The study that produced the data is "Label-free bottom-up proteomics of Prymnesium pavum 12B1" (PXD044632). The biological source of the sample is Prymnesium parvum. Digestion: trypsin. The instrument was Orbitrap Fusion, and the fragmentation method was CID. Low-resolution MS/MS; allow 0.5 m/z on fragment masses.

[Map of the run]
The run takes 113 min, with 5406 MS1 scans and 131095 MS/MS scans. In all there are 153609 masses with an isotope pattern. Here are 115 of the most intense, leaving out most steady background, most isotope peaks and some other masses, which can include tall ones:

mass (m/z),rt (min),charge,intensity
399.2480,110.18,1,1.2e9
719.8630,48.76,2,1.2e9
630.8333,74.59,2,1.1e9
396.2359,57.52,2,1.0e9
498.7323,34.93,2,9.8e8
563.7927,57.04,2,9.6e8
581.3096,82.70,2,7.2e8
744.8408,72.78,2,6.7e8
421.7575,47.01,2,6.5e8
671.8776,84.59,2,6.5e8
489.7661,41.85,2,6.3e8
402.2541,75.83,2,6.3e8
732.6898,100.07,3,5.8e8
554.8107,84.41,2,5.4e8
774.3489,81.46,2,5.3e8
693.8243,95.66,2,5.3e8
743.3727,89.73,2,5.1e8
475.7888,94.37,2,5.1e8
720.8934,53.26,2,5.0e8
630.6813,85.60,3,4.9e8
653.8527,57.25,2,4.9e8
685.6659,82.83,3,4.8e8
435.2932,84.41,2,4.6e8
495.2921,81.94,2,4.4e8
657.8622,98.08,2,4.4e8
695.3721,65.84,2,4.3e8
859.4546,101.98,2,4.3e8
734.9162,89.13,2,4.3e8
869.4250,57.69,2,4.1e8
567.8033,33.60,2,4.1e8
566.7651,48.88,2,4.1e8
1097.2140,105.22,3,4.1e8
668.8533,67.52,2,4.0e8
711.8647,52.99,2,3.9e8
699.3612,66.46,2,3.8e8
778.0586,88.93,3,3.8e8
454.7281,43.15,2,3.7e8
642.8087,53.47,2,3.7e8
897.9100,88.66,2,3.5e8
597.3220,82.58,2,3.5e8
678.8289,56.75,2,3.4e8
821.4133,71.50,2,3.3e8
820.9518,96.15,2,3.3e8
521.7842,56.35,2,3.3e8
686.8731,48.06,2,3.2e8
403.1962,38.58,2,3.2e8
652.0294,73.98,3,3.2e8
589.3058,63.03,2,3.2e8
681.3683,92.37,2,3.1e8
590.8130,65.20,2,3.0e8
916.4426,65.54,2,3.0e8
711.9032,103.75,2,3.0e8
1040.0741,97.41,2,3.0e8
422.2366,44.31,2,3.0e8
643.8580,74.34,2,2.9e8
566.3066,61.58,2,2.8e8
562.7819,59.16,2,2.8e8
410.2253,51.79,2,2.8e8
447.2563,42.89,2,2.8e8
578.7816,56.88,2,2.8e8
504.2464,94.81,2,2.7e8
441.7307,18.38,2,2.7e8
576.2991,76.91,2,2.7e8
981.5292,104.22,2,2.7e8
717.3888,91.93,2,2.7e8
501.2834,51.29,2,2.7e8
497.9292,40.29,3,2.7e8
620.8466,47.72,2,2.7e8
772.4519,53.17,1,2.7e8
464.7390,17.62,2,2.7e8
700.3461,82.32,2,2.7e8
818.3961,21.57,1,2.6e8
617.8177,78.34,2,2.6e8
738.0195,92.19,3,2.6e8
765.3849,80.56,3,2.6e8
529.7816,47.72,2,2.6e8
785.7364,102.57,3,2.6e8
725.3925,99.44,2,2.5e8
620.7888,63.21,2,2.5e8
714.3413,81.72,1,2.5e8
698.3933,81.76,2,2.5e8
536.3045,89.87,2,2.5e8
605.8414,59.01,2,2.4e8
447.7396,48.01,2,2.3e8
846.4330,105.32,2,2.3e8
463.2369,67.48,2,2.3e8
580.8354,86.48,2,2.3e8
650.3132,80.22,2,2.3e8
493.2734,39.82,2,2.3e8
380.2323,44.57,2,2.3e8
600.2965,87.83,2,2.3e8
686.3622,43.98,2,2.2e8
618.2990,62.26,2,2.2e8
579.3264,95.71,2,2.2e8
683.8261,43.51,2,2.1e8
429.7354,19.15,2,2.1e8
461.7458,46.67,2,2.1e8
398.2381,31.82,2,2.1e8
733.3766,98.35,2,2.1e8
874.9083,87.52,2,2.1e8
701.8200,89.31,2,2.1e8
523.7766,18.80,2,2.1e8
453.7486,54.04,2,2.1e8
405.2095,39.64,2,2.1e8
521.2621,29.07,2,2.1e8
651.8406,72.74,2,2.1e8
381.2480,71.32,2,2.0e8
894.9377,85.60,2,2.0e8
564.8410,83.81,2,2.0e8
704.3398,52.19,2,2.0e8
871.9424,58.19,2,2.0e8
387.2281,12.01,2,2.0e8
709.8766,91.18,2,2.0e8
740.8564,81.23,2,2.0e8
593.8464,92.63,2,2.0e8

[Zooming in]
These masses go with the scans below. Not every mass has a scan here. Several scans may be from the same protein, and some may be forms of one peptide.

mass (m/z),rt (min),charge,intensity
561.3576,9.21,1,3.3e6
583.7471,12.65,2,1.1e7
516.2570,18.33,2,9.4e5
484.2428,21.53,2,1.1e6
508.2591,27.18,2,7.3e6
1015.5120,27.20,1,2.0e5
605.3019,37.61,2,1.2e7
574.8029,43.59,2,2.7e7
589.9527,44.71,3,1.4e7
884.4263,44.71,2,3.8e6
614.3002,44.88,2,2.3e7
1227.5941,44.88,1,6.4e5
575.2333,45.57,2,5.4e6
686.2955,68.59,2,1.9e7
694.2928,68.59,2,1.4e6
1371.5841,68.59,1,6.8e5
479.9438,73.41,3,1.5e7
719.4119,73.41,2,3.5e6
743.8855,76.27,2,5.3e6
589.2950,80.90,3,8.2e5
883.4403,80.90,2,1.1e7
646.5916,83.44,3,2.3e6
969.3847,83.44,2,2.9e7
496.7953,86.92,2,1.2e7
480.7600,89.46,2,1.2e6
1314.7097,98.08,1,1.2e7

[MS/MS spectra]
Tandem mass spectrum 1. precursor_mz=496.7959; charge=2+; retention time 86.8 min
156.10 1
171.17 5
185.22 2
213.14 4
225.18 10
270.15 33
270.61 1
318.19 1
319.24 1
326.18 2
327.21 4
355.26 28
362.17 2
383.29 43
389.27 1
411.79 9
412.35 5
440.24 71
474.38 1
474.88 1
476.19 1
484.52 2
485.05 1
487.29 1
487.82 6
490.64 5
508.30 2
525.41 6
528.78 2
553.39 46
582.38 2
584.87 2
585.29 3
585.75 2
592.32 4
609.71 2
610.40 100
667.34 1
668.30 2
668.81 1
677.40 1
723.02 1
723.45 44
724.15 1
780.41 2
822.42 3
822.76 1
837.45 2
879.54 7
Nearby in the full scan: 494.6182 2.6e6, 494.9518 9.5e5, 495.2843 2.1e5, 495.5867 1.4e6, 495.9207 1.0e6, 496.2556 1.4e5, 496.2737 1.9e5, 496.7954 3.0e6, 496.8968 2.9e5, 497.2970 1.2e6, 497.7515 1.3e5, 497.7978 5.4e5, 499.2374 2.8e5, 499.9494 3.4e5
Fragment assignments:
213.14	y2 +GH
326.18	y3 +L
440.24	y5 +GG
723.45	y8 +IGL
822.42	y9 +V
411.79	y9 2+
879.54	y10 +G
171.17	b2 +IG
270.15	b3 +V
780.41	b9
837.45	b10 +G
355.26	a4
525.41	a6
383.29	b4 or y4
553.39	y6 or b6
610.40	y7 or b7
487.82	parent-H2O 2+
Potential peptides:
#1 IGVIGLGGLGH, probability 0.99
Source protein: Enoyl reductase (ER) domain-containing protein (AB1Y20_020016, A0AB34JWU6)

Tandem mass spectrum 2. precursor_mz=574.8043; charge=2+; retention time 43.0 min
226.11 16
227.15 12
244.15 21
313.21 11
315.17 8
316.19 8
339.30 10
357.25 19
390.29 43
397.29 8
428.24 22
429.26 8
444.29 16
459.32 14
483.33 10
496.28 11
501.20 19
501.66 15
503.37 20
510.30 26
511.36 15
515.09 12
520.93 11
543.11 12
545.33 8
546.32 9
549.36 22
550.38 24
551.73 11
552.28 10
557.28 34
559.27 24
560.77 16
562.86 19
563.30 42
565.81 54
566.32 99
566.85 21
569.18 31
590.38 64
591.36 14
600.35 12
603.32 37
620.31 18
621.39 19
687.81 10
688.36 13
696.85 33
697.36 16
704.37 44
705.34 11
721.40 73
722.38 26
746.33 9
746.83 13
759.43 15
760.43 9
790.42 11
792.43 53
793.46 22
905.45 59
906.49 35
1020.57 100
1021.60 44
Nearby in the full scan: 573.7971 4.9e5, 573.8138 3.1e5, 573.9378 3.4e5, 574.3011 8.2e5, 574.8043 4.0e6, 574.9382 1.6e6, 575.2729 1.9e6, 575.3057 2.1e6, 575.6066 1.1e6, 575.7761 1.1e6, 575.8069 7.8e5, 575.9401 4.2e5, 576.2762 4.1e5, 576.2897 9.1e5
Fragment assignments:
390.29	y4
503.37	y5 +L
590.38	y6 +S
721.40	y7 +M
792.43	y8 +A
905.45	y9 +L
1020.57	y10 +D
244.15	b2 +KD
357.25	b3 +L
428.24	b4 +A
559.27	b5 +M
759.43	b7 +SL
315.17	y3-H2O
226.11	b2-H2O
339.30	b3-H2O
444.29	b9 2+ or y9-H2O 2+
565.81	parent-H2O 2+
429.26	b4 isotope
591.36	y6 isotope
722.38	y7 isotope
760.43	b7 isotope
793.46	y8 isotope
906.49	y9 isotope
1021.60	y10 isotope
Potential peptides:
#1 KDLAMSLGASR, probability 0.99
Source protein: Enoyl reductase (ER) domain-containing protein (AB1Y20_020016, A0AB34JWU6)

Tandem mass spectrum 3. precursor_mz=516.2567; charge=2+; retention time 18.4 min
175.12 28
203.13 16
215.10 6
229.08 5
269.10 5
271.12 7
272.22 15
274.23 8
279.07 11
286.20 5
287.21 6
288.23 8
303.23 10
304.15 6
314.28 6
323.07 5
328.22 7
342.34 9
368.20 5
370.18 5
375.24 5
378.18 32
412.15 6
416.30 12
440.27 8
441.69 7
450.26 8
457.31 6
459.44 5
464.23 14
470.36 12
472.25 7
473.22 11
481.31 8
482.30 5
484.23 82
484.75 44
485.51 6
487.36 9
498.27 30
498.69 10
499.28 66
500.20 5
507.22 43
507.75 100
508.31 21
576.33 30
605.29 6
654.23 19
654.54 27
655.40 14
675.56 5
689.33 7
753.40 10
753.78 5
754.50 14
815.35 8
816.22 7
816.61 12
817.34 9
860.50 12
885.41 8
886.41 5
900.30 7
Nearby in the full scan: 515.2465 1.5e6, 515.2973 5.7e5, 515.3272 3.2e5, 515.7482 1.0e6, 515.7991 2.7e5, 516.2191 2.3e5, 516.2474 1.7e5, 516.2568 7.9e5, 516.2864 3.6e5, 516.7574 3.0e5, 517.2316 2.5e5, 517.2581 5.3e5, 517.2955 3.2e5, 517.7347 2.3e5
Fragment assignments:
175.12	y1 +R
303.23	y2 +Q
416.30	y3 +I
654.23	y5 +HT
753.40	y6 +V
279.07	b2 +M[Oxidation]M
378.18	b3 +V
286.20	y2-NH3
507.22	parent-H2O 2+
Potential peptides:
#1 M[Oxidation]MVHTIQR, probability 0.50
#2 MM[Oxidation]VHTIQR, probability 0.50
The doubt is over which residue is modified.
Source protein: Enoyl reductase (ER) domain-containing protein (AB1Y20_020016, A0AB34JWU6)

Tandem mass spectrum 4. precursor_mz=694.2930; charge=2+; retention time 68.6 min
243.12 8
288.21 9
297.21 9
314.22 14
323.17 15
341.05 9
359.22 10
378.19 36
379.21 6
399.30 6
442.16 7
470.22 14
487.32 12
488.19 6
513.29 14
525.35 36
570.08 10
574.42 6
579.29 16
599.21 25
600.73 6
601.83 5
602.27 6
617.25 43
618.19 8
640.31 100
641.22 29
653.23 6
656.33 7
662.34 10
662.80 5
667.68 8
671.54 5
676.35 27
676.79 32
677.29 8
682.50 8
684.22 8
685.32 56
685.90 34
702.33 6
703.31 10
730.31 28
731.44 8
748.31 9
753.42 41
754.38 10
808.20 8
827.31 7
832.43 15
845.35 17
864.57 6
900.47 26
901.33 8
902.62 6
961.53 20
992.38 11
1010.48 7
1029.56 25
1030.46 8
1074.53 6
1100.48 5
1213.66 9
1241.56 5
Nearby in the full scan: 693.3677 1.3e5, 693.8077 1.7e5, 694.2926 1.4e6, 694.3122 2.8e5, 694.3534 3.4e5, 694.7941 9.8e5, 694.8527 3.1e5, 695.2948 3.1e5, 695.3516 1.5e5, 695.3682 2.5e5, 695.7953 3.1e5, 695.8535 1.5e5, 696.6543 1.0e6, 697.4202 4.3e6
Fragment assignments:
378.19	y3 +C[Carbamidomethyl]AK
525.35	y4 +F
640.31	y5 +D
753.42	y6 +I
900.47	y7 +M[Oxidation]
1029.56	y8 +E
579.29	y9 2+ +Q
359.22	b3 +ETQ
748.31	b6 +EM[Oxidation]I
1010.48	b8 +DF
470.22	b4-H2O
617.25	b5-H2O
730.31	b6-H2O
845.35	b7-H2O
992.38	b8-H2O
685.32	parent-H2O 2+
379.21	y3 isotope
618.19	b5-H2O isotope
641.22	y5 isotope
731.44	b6-H2O isotope
754.38	y6 isotope
901.33	y7 isotope
1030.46	y8 isotope
Potential peptides:
#1 ETQEM[Oxidation]IDFC[Carbamidomethyl]AK, probability 0.99
Source protein: Enoyl reductase (ER) domain-containing protein (AB1Y20_020016, A0AB34JWU6)

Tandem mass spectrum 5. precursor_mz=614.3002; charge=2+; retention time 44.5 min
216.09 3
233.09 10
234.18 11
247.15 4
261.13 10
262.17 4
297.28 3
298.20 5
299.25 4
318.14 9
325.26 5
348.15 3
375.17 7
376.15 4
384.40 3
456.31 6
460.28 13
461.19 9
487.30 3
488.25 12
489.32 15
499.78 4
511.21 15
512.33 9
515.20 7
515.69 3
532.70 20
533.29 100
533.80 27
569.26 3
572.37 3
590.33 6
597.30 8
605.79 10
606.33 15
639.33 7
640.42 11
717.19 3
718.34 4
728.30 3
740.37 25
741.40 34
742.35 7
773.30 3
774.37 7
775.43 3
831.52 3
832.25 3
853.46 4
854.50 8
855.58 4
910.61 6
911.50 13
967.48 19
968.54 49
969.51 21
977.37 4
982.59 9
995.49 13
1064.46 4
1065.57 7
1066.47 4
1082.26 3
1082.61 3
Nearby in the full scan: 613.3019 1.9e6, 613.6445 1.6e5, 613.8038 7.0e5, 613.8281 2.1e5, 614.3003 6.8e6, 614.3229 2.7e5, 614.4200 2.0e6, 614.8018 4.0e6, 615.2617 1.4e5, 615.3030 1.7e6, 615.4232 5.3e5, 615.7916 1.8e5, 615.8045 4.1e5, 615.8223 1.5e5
Fragment assignments:
234.18	y2 +SK
511.21	y5 +GGY
639.33	y6 +Q
740.37	y7 +T
853.46	y8 +I
967.48	y10 +GG
532.70	y11 2+ +P
261.13	b2 +YP
318.14	b3 +G
375.17	b4 +G
488.25	b5 +I
774.37	b8 +TQG
831.52	b9 +G
216.09	y2-H2O
977.37	b10-NH3
233.09	a2
460.28	a5
775.43	b8 isotope
Potential peptides:
#1 YPGGITQGGYSK, probability 0.99
Source protein: Enoyl reductase (ER) domain-containing protein (AB1Y20_020016, A0AB34JWU6)

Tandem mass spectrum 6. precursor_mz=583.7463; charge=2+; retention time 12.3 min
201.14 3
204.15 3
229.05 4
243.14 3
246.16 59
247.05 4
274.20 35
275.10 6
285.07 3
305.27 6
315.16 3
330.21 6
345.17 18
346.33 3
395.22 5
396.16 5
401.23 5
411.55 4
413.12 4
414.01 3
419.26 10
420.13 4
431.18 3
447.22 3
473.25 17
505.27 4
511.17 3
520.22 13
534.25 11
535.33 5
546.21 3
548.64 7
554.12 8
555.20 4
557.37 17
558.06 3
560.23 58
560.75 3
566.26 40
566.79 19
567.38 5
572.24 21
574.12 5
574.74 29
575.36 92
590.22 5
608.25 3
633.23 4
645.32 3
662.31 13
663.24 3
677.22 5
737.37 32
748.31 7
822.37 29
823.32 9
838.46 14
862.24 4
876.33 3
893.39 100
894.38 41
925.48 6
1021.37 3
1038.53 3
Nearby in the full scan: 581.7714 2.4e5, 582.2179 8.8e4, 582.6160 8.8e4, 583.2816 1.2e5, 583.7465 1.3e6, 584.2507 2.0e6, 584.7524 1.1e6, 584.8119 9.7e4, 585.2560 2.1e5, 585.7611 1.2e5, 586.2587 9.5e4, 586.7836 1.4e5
Fragment assignments:
204.15	y2 +GK
305.27	y3 +T
419.26	y4 +N
534.25	y5 +D
662.31	y6 +Q
822.37	y7 +C[Carbamidomethyl]
893.39	y8 +A
447.22	y8 2+
274.20	b2 +C[Carbamidomethyl]I
345.17	b3 +A
505.27	b4 +C[Carbamidomethyl]
633.23	b5 +Q
748.31	b6 +D
401.23	y4-H2O
645.32	y6-NH3
876.33	y8-NH3
246.16	a2
574.74	parent-H2O 2+
420.13	y4 isotope
535.33	y5 isotope
663.24	y6 isotope
823.32	y7 isotope
894.38	y8 isotope
Potential peptides:
#1 C[Carbamidomethyl]IAC[Carbamidomethyl]QDNTGK, probability 0.99
Source protein: Enoyl reductase (ER) domain-containing protein (AB1Y20_020016, A0AB34JWU6)

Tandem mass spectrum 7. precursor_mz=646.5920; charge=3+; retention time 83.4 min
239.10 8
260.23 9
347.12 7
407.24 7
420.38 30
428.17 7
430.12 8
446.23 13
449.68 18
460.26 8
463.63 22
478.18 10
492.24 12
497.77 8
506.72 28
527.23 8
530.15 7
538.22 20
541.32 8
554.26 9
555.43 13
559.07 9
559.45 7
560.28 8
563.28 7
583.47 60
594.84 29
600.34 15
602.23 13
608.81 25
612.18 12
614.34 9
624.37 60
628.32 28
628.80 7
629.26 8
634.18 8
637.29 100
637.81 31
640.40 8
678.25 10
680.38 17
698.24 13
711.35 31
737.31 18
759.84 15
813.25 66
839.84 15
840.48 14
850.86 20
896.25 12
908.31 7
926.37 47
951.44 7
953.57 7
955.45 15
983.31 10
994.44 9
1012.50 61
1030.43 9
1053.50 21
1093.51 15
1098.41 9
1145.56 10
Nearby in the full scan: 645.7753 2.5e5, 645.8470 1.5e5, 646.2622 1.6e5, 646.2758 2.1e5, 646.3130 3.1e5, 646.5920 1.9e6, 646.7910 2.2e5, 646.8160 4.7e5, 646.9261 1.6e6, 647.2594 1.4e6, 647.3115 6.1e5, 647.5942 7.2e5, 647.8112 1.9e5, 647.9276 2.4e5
Fragment assignments:
260.23	y2 +LK
420.38	y3 +C[Carbamidomethyl]
583.47	y4 +Y
711.35	y5 +Q
840.48	y6 +E
955.45	y7 +D
478.18	y7 2+
1012.50	y8 +G
506.72	y8 2+
563.28	y9 2+ +I
538.22	b4
698.24	b5 +C[Carbamidomethyl]
813.25	b6 +D
407.24	b6 2+
926.37	b7 +I
463.63	b7 2+
983.31	b8 +G
492.24	b8 2+
1098.41	b9 +D
614.34	b10 2+ +E
678.25	b11 2+ +Q
759.84	b12 2+ +Y
839.84	b13 2+ +C[Carbamidomethyl]
896.25	b14 2+ +L
994.44	y8-H2O
497.77	y8-H2O 2+
908.31	b7-H2O
Potential peptides:
#1 TC[Carbamidomethyl]EFC[Carbamidomethyl]DIGDEQYC[Carbamidomethyl]LK, probability 0.99
Source protein: Enoyl reductase (ER) domain-containing protein (AB1Y20_020016, A0AB34JWU6)

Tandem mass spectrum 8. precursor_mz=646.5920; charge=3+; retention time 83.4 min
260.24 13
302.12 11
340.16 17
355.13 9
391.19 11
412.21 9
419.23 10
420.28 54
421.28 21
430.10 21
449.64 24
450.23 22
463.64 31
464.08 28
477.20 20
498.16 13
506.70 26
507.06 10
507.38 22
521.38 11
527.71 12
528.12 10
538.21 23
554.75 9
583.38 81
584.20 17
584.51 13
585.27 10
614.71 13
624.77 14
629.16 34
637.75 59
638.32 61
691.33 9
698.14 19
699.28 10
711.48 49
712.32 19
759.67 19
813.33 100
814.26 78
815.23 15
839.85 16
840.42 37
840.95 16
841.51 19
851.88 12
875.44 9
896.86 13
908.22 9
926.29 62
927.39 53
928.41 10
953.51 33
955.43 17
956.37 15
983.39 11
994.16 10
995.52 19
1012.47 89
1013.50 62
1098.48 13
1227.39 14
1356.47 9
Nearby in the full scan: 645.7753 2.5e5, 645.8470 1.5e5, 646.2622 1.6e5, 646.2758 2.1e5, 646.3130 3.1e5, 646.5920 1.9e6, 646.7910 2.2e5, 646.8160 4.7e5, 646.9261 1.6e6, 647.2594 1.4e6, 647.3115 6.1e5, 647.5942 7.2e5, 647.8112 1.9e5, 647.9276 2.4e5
The same precursor as scan 7 and at about the same time. The peaks in common include that scan's y2, y3, y4, y5, y6, y7, y8 and y8 2+.
Fragment assignments:
260.24	y2 +LK
420.28	y3 +C[Carbamidomethyl]
583.38	y4 +Y
711.48	y5 +Q
840.42	y6 +E
955.43	y7 +D
1012.47	y8 +G
506.70	y8 2+
391.19	b3 +TC[Carbamidomethyl]E
538.21	b4 +F
698.14	b5 +C[Carbamidomethyl]
813.33	b6 +D
926.29	b7 +I
463.64	b7 2+
983.39	b8 +G
1098.48	b9 +D
1227.39	b10 +E
614.71	b10 2+
759.67	b12 2+ +QY
839.85	b13 2+ +C[Carbamidomethyl]
421.28	y3 isotope
584.20	y4 isotope
699.28	b5 isotope
712.32	y5 isotope
1013.50	y8 isotope
Potential peptides:
#1 TC[Carbamidomethyl]EFC[Carbamidomethyl]DIGDEQYC[Carbamidomethyl]LK, probability 0.99
Source protein: Enoyl reductase (ER) domain-containing protein (AB1Y20_020016, A0AB34JWU6)

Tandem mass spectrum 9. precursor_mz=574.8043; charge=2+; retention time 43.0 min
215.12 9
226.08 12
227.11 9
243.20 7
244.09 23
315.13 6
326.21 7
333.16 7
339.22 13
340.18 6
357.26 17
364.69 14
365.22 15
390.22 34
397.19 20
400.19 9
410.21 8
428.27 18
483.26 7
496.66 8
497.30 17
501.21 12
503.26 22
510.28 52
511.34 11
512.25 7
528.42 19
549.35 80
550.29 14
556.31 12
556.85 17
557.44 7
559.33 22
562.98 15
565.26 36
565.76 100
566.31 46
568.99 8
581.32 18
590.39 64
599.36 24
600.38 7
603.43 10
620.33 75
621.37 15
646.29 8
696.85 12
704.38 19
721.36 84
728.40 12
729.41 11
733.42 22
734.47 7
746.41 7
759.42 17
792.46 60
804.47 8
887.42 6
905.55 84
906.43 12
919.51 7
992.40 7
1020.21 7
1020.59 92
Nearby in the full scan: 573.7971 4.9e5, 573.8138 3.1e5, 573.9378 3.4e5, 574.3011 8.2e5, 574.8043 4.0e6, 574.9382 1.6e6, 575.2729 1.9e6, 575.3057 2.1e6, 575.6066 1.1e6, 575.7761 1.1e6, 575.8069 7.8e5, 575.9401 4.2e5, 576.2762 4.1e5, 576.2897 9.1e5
Same precursor as scan 2 and at about the same time. The peaks in common include that scan's b7, y4, y5, y6, y7, y8, y9 and y10.
Fragment assignments:
333.16	y3 +ASR
390.22	y4 +G
503.26	y5 +L
590.39	y6 +S
721.36	y7 +M
792.46	y8 +A
905.55	y9 +L
1020.59	y10 +D
244.09	b2 +KD
357.26	b3 +L
428.27	b4 +A
559.33	b5 +M
646.29	b6 +S
759.42	b7 +L
315.13	y3-H2O
243.20	y5-H2O 2+
704.38	y7-NH3
226.08	b2-H2O
339.22	b3-H2O
410.21	b4-H2O
565.76	parent-H2O 2+
906.43	y9 isotope
Potential peptides:
#1 KDLAMSLGASR, probability 0.99
Source protein: Enoyl reductase (ER) domain-containing protein (AB1Y20_020016, A0AB34JWU6)

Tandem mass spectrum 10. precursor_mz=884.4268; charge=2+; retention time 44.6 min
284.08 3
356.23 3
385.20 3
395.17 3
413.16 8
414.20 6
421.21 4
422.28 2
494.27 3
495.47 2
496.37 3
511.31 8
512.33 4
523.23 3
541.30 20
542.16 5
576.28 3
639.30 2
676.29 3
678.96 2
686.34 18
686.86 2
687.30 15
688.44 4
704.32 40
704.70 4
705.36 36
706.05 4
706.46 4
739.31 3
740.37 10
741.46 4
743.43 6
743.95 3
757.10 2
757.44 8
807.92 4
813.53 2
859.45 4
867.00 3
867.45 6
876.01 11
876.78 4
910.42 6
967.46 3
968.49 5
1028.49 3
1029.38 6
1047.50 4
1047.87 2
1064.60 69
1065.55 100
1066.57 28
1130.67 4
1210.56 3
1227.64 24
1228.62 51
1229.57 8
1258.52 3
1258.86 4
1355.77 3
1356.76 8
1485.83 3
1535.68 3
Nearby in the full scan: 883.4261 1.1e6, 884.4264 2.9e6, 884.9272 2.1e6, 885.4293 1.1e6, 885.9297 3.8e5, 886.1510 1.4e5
Against scan 5, the neutral mass is about 540.25 Da heavier. Shared peaks include scan 5's y5, y6, y7 and y10. Moved by the same mass: scan 5's b5 to 1028.49 (b10 here).
Fragment assignments:
511.31	y5
639.30	y6 +Q
740.37	y7 +T
910.42	y9 +GI
967.46	y10 +G
1064.60	y11 +P
1227.64	y12 +Y
1355.77	y13 +K
284.08	b3 +GPE
413.16	b4 +E
541.30	b5 +K
704.32	b6 +Y
1028.49	b10
494.27	y5-NH3
1047.50	y11-NH3
1210.56	y12-NH3
395.17	b4-H2O
523.23	b5-H2O
686.34	b6-H2O
385.20	a4
676.29	a6
542.16	b5 isotope
741.46	y7 isotope
Potential peptides:
#1 GPEEKYPGGITQGGYSK, probability 0.99
Source protein: Enoyl reductase (ER) domain-containing protein (AB1Y20_020016, A0AB34JWU6)

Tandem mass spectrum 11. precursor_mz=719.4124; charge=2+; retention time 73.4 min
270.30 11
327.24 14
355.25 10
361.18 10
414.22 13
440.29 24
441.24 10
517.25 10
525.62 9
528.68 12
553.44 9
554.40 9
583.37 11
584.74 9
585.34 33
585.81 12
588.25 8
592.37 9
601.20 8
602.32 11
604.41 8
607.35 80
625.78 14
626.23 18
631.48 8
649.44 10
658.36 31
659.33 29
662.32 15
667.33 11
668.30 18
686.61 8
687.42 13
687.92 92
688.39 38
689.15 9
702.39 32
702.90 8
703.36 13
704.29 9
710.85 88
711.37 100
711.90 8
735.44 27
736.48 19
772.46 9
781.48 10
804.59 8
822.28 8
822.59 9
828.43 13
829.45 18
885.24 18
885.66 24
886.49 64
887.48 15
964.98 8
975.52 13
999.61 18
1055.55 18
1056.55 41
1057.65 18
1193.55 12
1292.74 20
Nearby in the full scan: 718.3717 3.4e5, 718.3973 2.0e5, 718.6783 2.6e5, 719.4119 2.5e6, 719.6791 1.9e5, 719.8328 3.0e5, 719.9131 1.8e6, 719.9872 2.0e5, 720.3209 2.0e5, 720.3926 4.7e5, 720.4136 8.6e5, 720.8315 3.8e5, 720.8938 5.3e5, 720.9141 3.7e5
Fragment assignments:
601.20	y5
658.36	y6 +G
828.43	y8 +GL
1055.55	y11 +GLG
270.30	b3 +IGV
440.29	b5 +IG
553.44	b6 +L
667.33	b8 +GG
583.37	y5-H2O
592.37	b7-H2O
649.44	b8-H2O
355.25	a4
710.85	parent-H2O 2+
711.37	parent-NH3 2+
Potential peptides:
#1 IGVIGLGGLGHM[Oxidation]AVK, probability 0.99
Source protein: Enoyl reductase (ER) domain-containing protein (AB1Y20_020016, A0AB34JWU6)

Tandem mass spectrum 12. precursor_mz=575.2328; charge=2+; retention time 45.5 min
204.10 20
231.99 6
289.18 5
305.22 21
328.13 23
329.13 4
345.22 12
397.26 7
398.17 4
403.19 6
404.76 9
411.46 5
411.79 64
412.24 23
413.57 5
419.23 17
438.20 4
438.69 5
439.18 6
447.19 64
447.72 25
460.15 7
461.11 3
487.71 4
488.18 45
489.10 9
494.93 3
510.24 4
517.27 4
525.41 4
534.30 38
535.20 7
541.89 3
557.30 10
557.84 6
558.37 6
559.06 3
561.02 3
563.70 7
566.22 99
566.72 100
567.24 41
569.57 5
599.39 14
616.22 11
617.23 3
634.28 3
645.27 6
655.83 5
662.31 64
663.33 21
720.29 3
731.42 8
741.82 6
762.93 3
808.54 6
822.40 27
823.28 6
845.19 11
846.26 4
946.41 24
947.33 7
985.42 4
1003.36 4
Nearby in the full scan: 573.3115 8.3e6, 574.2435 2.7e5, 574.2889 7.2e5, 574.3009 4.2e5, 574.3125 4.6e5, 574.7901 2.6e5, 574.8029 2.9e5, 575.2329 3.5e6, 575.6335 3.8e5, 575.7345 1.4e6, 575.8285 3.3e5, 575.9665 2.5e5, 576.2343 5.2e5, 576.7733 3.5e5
Relative to scan 6, the neutral mass is about 17.03 Da lighter. The peaks in common include that scan's y2, y3, y4, y5, y6, y7 and y8 2+. Shifted by that mass: scan 6's b3 to 328.13, b4 to 488.18, b5 to 616.22.
Fragment assignments:
204.10	y2 +GK
305.22	y3 +T
419.23	y4 +N
534.30	y5 +D
662.31	y6 +Q
822.40	y7 +C[Carbamidomethyl]
411.79	y7 2+
447.19	y8 2+ +A
328.13	b3 +C[Pyro-carbamidomethyl]IA
488.18	b4 +C[Carbamidomethyl]
616.22	b5 +Q
845.19	b7 +DN
946.41	b8 +T
1003.36	b9 +G
517.27	y5-NH3
645.27	y6-NH3
985.42	b9-H2O
460.15	a4
566.72	parent-H2O 2+
489.10	b4 isotope
535.20	y5 isotope
617.23	b5 isotope
663.33	y6 isotope
823.28	y7 isotope
846.26	b7 isotope
947.33	b8 isotope
Potential peptides:
#1 C[Pyro-carbamidomethyl]IAC[Carbamidomethyl]QDNTGK, probability 0.75
Source protein: Enoyl reductase (ER) domain-containing protein (AB1Y20_020016, A0AB34JWU6), if the peptide is right

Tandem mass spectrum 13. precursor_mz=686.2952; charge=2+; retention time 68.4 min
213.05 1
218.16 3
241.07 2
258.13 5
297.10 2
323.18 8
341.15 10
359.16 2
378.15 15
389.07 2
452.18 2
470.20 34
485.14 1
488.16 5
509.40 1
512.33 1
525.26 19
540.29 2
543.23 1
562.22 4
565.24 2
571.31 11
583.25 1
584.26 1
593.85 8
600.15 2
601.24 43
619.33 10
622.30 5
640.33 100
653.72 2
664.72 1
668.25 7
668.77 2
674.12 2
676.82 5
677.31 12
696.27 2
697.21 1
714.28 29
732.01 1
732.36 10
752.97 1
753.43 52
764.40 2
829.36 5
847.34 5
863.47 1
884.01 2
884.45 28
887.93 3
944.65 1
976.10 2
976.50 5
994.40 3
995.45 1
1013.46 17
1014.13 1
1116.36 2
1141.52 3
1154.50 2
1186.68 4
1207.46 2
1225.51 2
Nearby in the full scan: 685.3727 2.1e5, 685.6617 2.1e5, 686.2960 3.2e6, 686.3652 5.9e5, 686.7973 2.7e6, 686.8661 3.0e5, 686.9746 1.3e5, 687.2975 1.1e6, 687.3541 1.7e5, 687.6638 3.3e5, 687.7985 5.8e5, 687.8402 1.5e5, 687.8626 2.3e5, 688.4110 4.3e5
Against scan 4, this peptide measures about 16.00 Da lighter. Shared peaks include scan 4's y3, y4, y5 and y6. Moved by the same mass, divided by the ion's charge: that scan's b6 to 732.36, b8 to 994.40, y7 to 884.45, y8 to 1013.46, y9 2+ to 571.31.
Fragment assignments:
218.16	y2 +AK
378.15	y3 +C[Carbamidomethyl]
525.26	y4 +F
640.33	y5 +D
753.43	y6 +I
884.45	y7 +M
1013.46	y8 +E
1141.52	y9 +Q
571.31	y9 2+
488.16	b4
619.33	b5 +M
732.36	b6 +I
847.34	b7 +D
994.40	b8 +F
1154.50	b9 +C[Carbamidomethyl]
622.30	y5-H2O
341.15	b3-H2O
470.20	b4-H2O
601.24	b5-H2O
714.28	b6-H2O
829.36	b7-H2O
976.50	b8-H2O
677.31	parent-H2O 2+
Potential peptides:
#1 ETQEMIDFC[Carbamidomethyl]AK, probability 0.99
Source protein: Enoyl reductase (ER) domain-containing protein (AB1Y20_020016, A0AB34JWU6)

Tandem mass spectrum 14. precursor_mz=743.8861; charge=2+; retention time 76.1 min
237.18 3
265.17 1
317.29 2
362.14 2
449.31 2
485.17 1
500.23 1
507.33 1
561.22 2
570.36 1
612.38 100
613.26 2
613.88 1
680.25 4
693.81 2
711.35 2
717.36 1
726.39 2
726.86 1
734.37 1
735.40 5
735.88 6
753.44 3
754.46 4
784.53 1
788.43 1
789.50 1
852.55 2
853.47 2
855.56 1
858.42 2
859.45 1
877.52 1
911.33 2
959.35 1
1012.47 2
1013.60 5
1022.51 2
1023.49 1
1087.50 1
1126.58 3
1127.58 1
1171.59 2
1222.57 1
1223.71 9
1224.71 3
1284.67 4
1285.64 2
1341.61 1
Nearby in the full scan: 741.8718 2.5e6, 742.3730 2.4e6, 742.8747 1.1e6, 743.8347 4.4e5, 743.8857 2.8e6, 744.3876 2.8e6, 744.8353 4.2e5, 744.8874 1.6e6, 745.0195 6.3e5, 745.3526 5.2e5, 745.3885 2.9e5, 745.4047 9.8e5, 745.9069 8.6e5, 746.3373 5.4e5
Fragment assignments:
753.44	y7
1012.47	y9 +C[Carbamidomethyl]V
237.18	a2
Potential peptides:
#1 TYPLC[Carbamidomethyl]VGHEILGK, probability 0.90
Source protein: Enoyl reductase (ER) domain-containing protein (AB1Y20_020016, A0AB34JWU6)

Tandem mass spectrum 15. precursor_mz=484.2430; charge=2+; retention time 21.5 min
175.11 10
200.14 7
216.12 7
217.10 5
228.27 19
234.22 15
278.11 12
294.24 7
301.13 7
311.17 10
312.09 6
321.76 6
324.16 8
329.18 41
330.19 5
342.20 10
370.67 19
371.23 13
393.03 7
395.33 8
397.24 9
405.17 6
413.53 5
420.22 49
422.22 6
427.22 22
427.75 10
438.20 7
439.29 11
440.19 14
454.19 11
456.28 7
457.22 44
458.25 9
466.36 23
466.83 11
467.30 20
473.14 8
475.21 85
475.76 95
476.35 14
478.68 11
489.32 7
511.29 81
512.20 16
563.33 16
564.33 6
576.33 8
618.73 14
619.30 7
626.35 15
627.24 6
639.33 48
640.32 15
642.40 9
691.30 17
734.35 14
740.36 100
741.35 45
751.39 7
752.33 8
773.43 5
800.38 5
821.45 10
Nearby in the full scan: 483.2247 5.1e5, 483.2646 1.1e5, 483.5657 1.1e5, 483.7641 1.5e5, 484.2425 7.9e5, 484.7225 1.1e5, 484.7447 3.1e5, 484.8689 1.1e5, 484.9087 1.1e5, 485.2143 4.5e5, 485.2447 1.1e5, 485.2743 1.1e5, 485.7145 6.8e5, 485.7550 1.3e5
Compared with scan 5, the neutral mass is about 260.11 Da lighter. Recurring here: that scan's y2, y5, y6 and y7. Shifted by that mass: that scan's b5 to 228.27 (b3 here).
Fragment assignments:
234.22	y2 +SK
397.24	y3 +Y
454.19	y4 +G
511.29	y5 +G
639.33	y6 +Q
740.36	y7 +T
370.67	y7 2+
427.22	y8 2+ +I
228.27	b3 +GGI
329.18	b4 +T
457.22	b5 +Q
734.35	b8 +GGY
821.45	b9 +S
216.12	y2-H2O
311.17	b4-H2O
439.29	b5-H2O
440.19	b5-NH3
200.14	a3
301.13	a4
475.21	parent-H2O 2+
458.25	b5 isotope
512.20	y5 isotope
640.32	y6 isotope
741.35	y7 isotope
Potential peptides:
#1 GGITQGGYSK, probability 0.99
Source protein: Enoyl reductase (ER) domain-containing protein (AB1Y20_020016, A0AB34JWU6)

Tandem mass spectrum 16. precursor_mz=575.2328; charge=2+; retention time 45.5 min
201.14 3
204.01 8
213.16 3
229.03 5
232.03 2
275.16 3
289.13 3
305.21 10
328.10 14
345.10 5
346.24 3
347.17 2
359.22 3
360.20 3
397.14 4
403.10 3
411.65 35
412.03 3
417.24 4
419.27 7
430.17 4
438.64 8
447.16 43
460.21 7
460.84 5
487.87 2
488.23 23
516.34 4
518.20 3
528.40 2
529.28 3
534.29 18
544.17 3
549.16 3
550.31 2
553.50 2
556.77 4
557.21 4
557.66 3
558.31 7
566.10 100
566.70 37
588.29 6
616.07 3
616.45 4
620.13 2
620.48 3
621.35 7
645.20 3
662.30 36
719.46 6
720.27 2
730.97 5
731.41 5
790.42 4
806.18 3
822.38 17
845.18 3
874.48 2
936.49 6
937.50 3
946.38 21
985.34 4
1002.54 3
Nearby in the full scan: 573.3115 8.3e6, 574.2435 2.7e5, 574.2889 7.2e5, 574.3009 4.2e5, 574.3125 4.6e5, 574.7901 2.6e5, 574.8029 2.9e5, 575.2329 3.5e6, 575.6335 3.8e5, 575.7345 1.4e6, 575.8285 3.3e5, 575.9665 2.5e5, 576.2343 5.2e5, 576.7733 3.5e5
Compared with scan 6, the neutral mass is about 17.03 Da lighter. The peaks in common include scan 6's y3, y4, y5, y6, y7 and y8 2+. Moved by the same mass: scan 6's b3 to 328.10, b4 to 488.23, b6 to 731.41.
Fragment assignments:
305.21	y3 +TGK
419.27	y4 +N
534.29	y5 +D
662.30	y6 +Q
822.38	y7 +C[Carbamidomethyl]
411.65	y7 2+
447.16	y8 2+ +A
328.10	b3 +C[Pyro-carbamidomethyl]IA
488.23	b4 +C[Carbamidomethyl]
731.41	b6 +QD
946.38	b8 +NT
516.34	y5-H2O
985.34	b9-H2O
229.03	a2
460.21	a4
588.29	a5
566.10	parent-H2O 2+
Potential peptides:
#1 C[Pyro-carbamidomethyl]IAC[Carbamidomethyl]QDNTGK, probability 0.75
Source protein: Enoyl reductase (ER) domain-containing protein (AB1Y20_020016, A0AB34JWU6), if the peptide is right

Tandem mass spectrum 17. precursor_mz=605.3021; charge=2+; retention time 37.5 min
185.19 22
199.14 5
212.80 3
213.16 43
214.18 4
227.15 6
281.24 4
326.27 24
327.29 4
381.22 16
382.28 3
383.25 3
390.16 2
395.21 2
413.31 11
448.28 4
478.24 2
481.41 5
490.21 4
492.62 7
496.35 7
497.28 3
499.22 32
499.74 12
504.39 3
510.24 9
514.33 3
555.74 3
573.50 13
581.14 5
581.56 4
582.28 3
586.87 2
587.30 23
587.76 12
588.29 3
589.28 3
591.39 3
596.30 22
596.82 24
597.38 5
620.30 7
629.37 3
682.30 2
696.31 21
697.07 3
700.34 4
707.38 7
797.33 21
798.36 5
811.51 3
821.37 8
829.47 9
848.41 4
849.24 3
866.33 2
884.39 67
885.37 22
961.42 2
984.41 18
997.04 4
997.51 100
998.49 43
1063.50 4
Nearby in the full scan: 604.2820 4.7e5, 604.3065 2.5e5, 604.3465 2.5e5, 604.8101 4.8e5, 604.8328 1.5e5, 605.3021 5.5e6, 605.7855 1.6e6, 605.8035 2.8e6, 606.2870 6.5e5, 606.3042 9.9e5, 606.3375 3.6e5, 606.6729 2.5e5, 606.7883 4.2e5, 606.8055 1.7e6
Fragment assignments:
381.22	y3 +SM[Oxidation]K
510.24	y4 +E
696.31	y6 +DA
797.33	y7 +T
884.39	y8 +S
997.51	y9 +I
499.22	y9 2+
213.16	b2 +VI
326.27	b3 +I
413.31	b4 +S
514.33	b5 +T
629.37	b6 +D
700.34	b7 +A
829.47	b8 +E
1063.50	b10 +SM[Oxidation]
866.33	y8-H2O
395.21	b4-H2O
496.35	b5-H2O
682.30	b7-H2O
811.51	b8-H2O
185.19	a2
596.30	parent-H2O 2+
382.28	y3 isotope
497.28	b5-H2O isotope
798.36	y7 isotope
885.37	y8 isotope
998.49	y9 isotope
Potential peptides:
#1 VIISTDAESM[Oxidation]K, probability 0.99
Source protein: Enoyl reductase (ER) domain-containing protein (AB1Y20_020016, A0AB34JWU6)

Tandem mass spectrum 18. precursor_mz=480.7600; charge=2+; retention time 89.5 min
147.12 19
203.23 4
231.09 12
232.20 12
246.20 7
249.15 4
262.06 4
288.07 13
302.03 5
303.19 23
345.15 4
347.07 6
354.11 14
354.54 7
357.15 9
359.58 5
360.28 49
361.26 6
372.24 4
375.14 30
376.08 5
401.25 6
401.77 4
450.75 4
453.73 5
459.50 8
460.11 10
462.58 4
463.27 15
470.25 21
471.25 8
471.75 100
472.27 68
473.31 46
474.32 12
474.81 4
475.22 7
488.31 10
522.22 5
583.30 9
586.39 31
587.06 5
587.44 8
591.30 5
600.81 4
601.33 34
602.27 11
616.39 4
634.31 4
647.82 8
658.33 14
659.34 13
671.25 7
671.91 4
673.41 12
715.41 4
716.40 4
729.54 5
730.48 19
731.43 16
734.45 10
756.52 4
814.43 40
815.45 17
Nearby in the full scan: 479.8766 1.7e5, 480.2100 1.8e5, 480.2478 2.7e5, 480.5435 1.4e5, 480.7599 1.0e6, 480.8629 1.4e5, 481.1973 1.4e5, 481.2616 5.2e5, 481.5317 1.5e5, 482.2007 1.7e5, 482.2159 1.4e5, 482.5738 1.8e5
Fragment assignments:
147.12	y1 +K
246.20	y2 +V
303.19	y3 +G
360.28	y4 +G
473.31	y5 +I
586.39	y6 +L
673.41	y7 +S
730.48	y8 +G
401.25	y9 2+ +A
231.09	b2 +[Formyl]-MA
288.07	b3 +G
375.14	b4 +S
488.31	b5 +L
601.33	b6 +I
658.33	b7 +G
715.41	b8 +G
814.43	b9 +V
357.15	b4-H2O
470.25	b5-H2O
583.30	b6-H2O
203.23	a2
347.07	a4
471.75	parent-H2O 2+
361.26	y4 isotope
376.08	b4 isotope
471.25	b5-H2O isotope
474.32	y5 isotope
602.27	b6 isotope
815.45	b9 isotope
Potential peptides:
#1 [Formyl]-MAGSLIGGVK, probability 0.90
Source protein: Enoyl reductase (ER) domain-containing protein (AB1Y20_020016, A0AB34JWU6)

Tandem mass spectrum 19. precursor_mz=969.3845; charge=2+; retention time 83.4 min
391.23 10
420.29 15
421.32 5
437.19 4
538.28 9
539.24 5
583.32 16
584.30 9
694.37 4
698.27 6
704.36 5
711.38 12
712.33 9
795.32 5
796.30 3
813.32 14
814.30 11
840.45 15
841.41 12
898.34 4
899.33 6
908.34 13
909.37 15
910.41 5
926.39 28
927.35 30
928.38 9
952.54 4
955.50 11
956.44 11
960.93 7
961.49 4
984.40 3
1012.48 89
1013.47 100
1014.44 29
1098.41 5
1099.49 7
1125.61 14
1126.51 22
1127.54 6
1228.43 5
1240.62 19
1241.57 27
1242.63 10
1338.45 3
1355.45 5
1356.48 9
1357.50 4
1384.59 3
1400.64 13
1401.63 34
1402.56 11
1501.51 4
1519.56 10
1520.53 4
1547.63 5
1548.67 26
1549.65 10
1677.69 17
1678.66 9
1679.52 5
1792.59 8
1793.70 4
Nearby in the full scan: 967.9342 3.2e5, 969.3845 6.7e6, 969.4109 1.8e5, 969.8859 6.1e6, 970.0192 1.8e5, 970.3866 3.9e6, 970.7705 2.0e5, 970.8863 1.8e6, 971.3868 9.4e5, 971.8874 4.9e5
Same neutral mass as scan 7, at another charge and at about the same time. Recurring here: that scan's b7, b9, y3, y4, y5, y6, y7 and y8.
Fragment assignments:
420.29	y3 +C[Carbamidomethyl]LK
583.32	y4 +Y
711.38	y5 +Q
840.45	y6 +E
955.50	y7 +D
1012.48	y8 +G
1125.61	y9 +I
1240.62	y10 +D
1400.64	y11 +C[Carbamidomethyl]
1547.63	y12 +F
391.23	b3 +TC[Carbamidomethyl]E
538.28	b4 +F
698.27	b5 +C[Carbamidomethyl]
813.32	b6 +D
926.39	b7 +I
1098.41	b9 +GD
1355.45	b11 +EQ
1678.66	b13 +YC[Carbamidomethyl]
694.37	y5-NH3
795.32	b6-H2O
908.34	b7-H2O
1338.45	b11-NH3
1501.51	b12-NH3
898.34	a7
421.32	y3 isotope
1679.52	b13 isotope
Potential peptides:
#1 TC[Carbamidomethyl]EFC[Carbamidomethyl]DIGDEQYC[Carbamidomethyl]LK, probability 0.99
Source protein: Enoyl reductase (ER) domain-containing protein (AB1Y20_020016, A0AB34JWU6)

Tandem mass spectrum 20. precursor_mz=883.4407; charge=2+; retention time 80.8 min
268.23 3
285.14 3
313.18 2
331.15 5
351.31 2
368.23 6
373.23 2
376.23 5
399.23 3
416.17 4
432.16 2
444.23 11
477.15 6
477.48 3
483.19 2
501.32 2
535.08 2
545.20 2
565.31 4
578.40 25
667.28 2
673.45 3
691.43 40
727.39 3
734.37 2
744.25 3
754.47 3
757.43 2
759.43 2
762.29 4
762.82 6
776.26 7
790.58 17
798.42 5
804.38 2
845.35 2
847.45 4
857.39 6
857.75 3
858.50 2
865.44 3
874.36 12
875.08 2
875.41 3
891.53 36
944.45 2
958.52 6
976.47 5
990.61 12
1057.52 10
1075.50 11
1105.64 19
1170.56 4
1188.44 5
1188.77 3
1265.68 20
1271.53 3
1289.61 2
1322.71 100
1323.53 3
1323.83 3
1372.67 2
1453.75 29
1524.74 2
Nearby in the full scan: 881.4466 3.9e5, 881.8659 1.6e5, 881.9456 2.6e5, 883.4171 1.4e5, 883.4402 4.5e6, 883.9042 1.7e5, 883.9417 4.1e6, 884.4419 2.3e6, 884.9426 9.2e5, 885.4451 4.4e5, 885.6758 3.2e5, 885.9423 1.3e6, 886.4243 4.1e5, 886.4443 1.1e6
Fragment assignments:
376.23	y4
477.15	y5 +T
578.40	y6 +T
691.43	y7 +L
790.58	y8 +V
891.53	y9 +T
990.61	y10 +V
1105.64	y11 +D
1265.68	y12 +C[Carbamidomethyl]
1322.71	y13 +G
1453.75	y14 +M
727.39	y14 2+
762.82	y15 2+ +A
798.42	y16 2+ +A
313.18	b4
444.23	b5 +M
501.32	b6 +G
776.26	b8 +C[Carbamidomethyl]D
875.41	b9 +V
976.47	b10 +T
1075.50	b11 +V
1289.61	b13 +LT
673.45	y7-H2O
483.19	b6-H2O
857.39	b9-H2O
958.52	b10-H2O
1057.52	b11-H2O
1170.56	b12-H2O
1372.67	b14-H2O
285.14	a4
416.17	a5
847.45	a9
874.36	parent-H2O 2+
1323.53	y13 isotope
Potential peptides:
#1 IGAAMGC[Carbamidomethyl]DVTVLTTSAAK, probability 0.99
Source protein: Enoyl reductase (ER) domain-containing protein (AB1Y20_020016, A0AB34JWU6)

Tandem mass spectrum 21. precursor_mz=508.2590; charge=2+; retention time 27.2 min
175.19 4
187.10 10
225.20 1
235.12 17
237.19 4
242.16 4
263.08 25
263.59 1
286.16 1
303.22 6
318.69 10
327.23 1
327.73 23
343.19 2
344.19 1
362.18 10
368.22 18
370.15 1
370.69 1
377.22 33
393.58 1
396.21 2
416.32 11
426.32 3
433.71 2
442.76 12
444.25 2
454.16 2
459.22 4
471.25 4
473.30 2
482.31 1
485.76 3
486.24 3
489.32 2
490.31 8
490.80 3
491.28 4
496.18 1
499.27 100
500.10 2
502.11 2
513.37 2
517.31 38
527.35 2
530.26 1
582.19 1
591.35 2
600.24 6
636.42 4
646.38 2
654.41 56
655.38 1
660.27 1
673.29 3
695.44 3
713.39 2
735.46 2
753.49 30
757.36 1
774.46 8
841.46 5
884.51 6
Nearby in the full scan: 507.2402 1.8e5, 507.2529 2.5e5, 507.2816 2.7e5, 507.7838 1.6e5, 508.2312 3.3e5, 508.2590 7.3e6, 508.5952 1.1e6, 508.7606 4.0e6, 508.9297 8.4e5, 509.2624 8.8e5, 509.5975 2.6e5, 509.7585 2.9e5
Fragment assignments:
175.19	y1 +R
303.22	y2 +Q
416.32	y3 +I
517.31	y4 +T
654.41	y5 +H
327.73	y5 2+
753.49	y6 +V
377.22	y6 2+
884.51	y7 +M
442.76	y7 2+
263.08	b2 +MM
362.18	b3 +V
600.24	b5 +HT
841.46	b7 +IQ
636.42	y5-H2O
318.69	y5-H2O 2+
735.46	y6-H2O
368.22	y6-H2O 2+
695.44	b6-H2O
235.12	a2
471.25	a4
655.38	y5 isotope
Potential peptides:
#1 MMVHTIQR, probability 0.99
Source protein: Enoyl reductase (ER) domain-containing protein (AB1Y20_020016, A0AB34JWU6)

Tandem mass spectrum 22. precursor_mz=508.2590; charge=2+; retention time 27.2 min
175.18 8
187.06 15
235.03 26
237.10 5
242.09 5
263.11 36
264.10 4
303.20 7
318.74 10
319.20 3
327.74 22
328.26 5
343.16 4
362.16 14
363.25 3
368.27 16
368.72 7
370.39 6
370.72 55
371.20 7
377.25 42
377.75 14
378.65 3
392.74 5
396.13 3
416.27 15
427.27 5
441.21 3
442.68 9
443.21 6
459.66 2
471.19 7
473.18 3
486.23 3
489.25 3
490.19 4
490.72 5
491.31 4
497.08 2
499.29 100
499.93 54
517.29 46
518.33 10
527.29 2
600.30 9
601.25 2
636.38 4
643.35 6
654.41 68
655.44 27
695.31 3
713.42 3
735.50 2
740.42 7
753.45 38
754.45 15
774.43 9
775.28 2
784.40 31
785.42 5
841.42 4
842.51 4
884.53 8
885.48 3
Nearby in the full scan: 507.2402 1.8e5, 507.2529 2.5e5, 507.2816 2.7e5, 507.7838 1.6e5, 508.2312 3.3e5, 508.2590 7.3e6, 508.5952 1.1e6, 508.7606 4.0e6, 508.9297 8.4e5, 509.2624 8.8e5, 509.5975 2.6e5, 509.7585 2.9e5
The same precursor as scan 21 and at about the same time. Recurring here: scan 21's y3, y4, y5, y5 2+, y6, y6 2+, y7 and y7 2+.
Fragment assignments:
175.18	y1 +R
303.20	y2 +Q
416.27	y3 +I
517.29	y4 +T
654.41	y5 +H
327.74	y5 2+
753.45	y6 +V
377.25	y6 2+
884.53	y7 +M
442.68	y7 2+
263.11	b2 +MM
362.16	b3 +V
600.30	b5 +HT
713.42	b6 +I
841.42	b7 +Q
636.38	y5-H2O
318.74	y5-H2O 2+
735.50	y6-H2O
368.27	y6-H2O 2+
695.31	b6-H2O
235.03	a2
363.25	b3 isotope
518.33	y4 isotope
601.25	b5 isotope
655.44	y5 isotope
754.45	y6 isotope
885.48	y7 isotope
Potential peptides:
#1 MMVHTIQR, probability 0.99
Source protein: Enoyl reductase (ER) domain-containing protein (AB1Y20_020016, A0AB34JWU6)

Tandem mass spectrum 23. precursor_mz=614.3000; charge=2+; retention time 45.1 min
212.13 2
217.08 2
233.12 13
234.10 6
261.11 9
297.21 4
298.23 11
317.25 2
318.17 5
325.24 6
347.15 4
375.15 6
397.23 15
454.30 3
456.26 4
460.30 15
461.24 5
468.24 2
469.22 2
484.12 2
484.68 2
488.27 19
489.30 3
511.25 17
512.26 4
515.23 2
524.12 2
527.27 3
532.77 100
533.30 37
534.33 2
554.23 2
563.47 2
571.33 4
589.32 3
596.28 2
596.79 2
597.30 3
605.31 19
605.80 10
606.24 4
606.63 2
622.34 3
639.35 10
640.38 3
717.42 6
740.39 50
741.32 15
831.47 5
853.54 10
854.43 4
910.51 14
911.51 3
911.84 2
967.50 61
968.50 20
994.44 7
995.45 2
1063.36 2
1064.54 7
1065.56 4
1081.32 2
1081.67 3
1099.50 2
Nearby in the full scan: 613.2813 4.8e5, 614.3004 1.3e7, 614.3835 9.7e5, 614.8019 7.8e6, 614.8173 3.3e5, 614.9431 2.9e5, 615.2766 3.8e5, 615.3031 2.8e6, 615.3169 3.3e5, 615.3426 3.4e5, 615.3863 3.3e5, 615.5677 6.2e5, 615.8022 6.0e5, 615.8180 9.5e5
The same precursor as scan 5. Recurring here: that scan's b5, b9, y5, y6, y7, y8, y10 and y11 2+.
Fragment assignments:
397.23	y3 +YSK
454.30	y4 +G
511.25	y5 +G
639.35	y6 +Q
740.39	y7 +T
853.54	y8 +I
910.51	y9 +G
967.50	y10 +G
532.77	y11 2+ +P
261.11	b2 +YP
318.17	b3 +G
375.15	b4 +G
488.27	b5 +I
589.32	b6 +T
717.42	b7 +Q
831.47	b9 +GG
994.44	b10 +Y
622.34	y6-NH3
571.33	b6-H2O
233.12	a2
347.15	a4
460.30	a5
605.31	parent-H2O 2+
489.30	b5 isotope
512.26	y5 isotope
640.38	y6 isotope
741.32	y7 isotope
854.43	y8 isotope
911.51	y9 isotope
968.50	y10 isotope
995.45	b10 isotope
Potential peptides:
#1 YPGGITQGGYSK, probability 0.99
Source protein: Enoyl reductase (ER) domain-containing protein (AB1Y20_020016, A0AB34JWU6)

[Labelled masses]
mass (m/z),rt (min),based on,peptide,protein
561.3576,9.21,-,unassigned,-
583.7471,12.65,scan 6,C[Carbamidomethyl]IAC[Carbamidomethyl]QDNTGK,Enoyl reductase (ER) domain-containing protein (A0AB34JWU6)
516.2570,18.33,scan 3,M[Oxidation]MVHTIQR (site uncertain),Enoyl reductase (ER) domain-containing protein (A0AB34JWU6)
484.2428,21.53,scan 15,GGITQGGYSK,Enoyl reductase (ER) domain-containing protein (A0AB34JWU6)
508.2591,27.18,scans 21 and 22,MMVHTIQR,Enoyl reductase (ER) domain-containing protein (A0AB34JWU6)
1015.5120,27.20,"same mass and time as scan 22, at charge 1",MMVHTIQR,Enoyl reductase (ER) domain-containing protein (A0AB34JWU6)
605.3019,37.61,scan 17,VIISTDAESM[Oxidation]K,Enoyl reductase (ER) domain-containing protein (A0AB34JWU6)
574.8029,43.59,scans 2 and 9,KDLAMSLGASR,Enoyl reductase (ER) domain-containing protein (A0AB34JWU6)
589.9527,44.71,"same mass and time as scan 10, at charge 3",GPEEKYPGGITQGGYSK,Enoyl reductase (ER) domain-containing protein (A0AB34JWU6)
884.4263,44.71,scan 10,GPEEKYPGGITQGGYSK,Enoyl reductase (ER) domain-containing protein (A0AB34JWU6)
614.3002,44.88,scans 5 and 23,YPGGITQGGYSK,Enoyl reductase (ER) domain-containing protein (A0AB34JWU6)
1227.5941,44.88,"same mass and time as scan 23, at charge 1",YPGGITQGGYSK,Enoyl reductase (ER) domain-containing protein (A0AB34JWU6)
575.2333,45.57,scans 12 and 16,C[Pyro-carbamidomethyl]IAC[Carbamidomethyl]QDNTGK (uncertain),"Enoyl reductase (ER) domain-containing protein (A0AB34JWU6), if the peptide is right"
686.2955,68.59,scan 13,ETQEMIDFC[Carbamidomethyl]AK,Enoyl reductase (ER) domain-containing protein (A0AB34JWU6)
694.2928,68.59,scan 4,ETQEM[Oxidation]IDFC[Carbamidomethyl]AK,Enoyl reductase (ER) domain-containing protein (A0AB34JWU6)
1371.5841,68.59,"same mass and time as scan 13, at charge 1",ETQEMIDFC[Carbamidomethyl]AK,Enoyl reductase (ER) domain-containing protein (A0AB34JWU6)
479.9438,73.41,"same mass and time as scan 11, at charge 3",IGVIGLGGLGHM[Oxidation]AVK,Enoyl reductase (ER) domain-containing protein (A0AB34JWU6)
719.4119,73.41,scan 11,IGVIGLGGLGHM[Oxidation]AVK,Enoyl reductase (ER) domain-containing protein (A0AB34JWU6)
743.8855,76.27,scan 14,TYPLC[Carbamidomethyl]VGHEILGK,Enoyl reductase (ER) domain-containing protein (A0AB34JWU6)
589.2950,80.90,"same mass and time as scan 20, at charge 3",IGAAMGC[Carbamidomethyl]DVTVLTTSAAK,Enoyl reductase (ER) domain-containing protein (A0AB34JWU6)
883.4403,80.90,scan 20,IGAAMGC[Carbamidomethyl]DVTVLTTSAAK,Enoyl reductase (ER) domain-containing protein (A0AB34JWU6)
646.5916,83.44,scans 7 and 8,TC[Carbamidomethyl]EFC[Carbamidomethyl]DIGDEQYC[Carbamidomethyl]LK,Enoyl reductase (ER) domain-containing protein (A0AB34JWU6)
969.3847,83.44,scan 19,TC[Carbamidomethyl]EFC[Carbamidomethyl]DIGDEQYC[Carbamidomethyl]LK,Enoyl reductase (ER) domain-containing protein (A0AB34JWU6)
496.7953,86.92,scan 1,IGVIGLGGLGH,Enoyl reductase (ER) domain-containing protein (A0AB34JWU6)
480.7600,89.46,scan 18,[Formyl]-MAGSLIGGVK,Enoyl reductase (ER) domain-containing protein (A0AB34JWU6)
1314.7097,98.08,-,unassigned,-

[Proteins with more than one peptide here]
- Scans 1, 2, 3, 4, 5, 6, 7, 8, 9, 10, 11, 13, 14, 15, 17, 18, 19, 20, 21, 22 and 23: 14 peptides of Enoyl reductase (ER) domain-containing protein (AB1Y20_020016, A0AB34JWU6). These scans cover residues 8-25, 58-70, 98-112, 122-138, 184-238 and 295-315 of its 357 residues. Scans 12 and 16 may belong here too.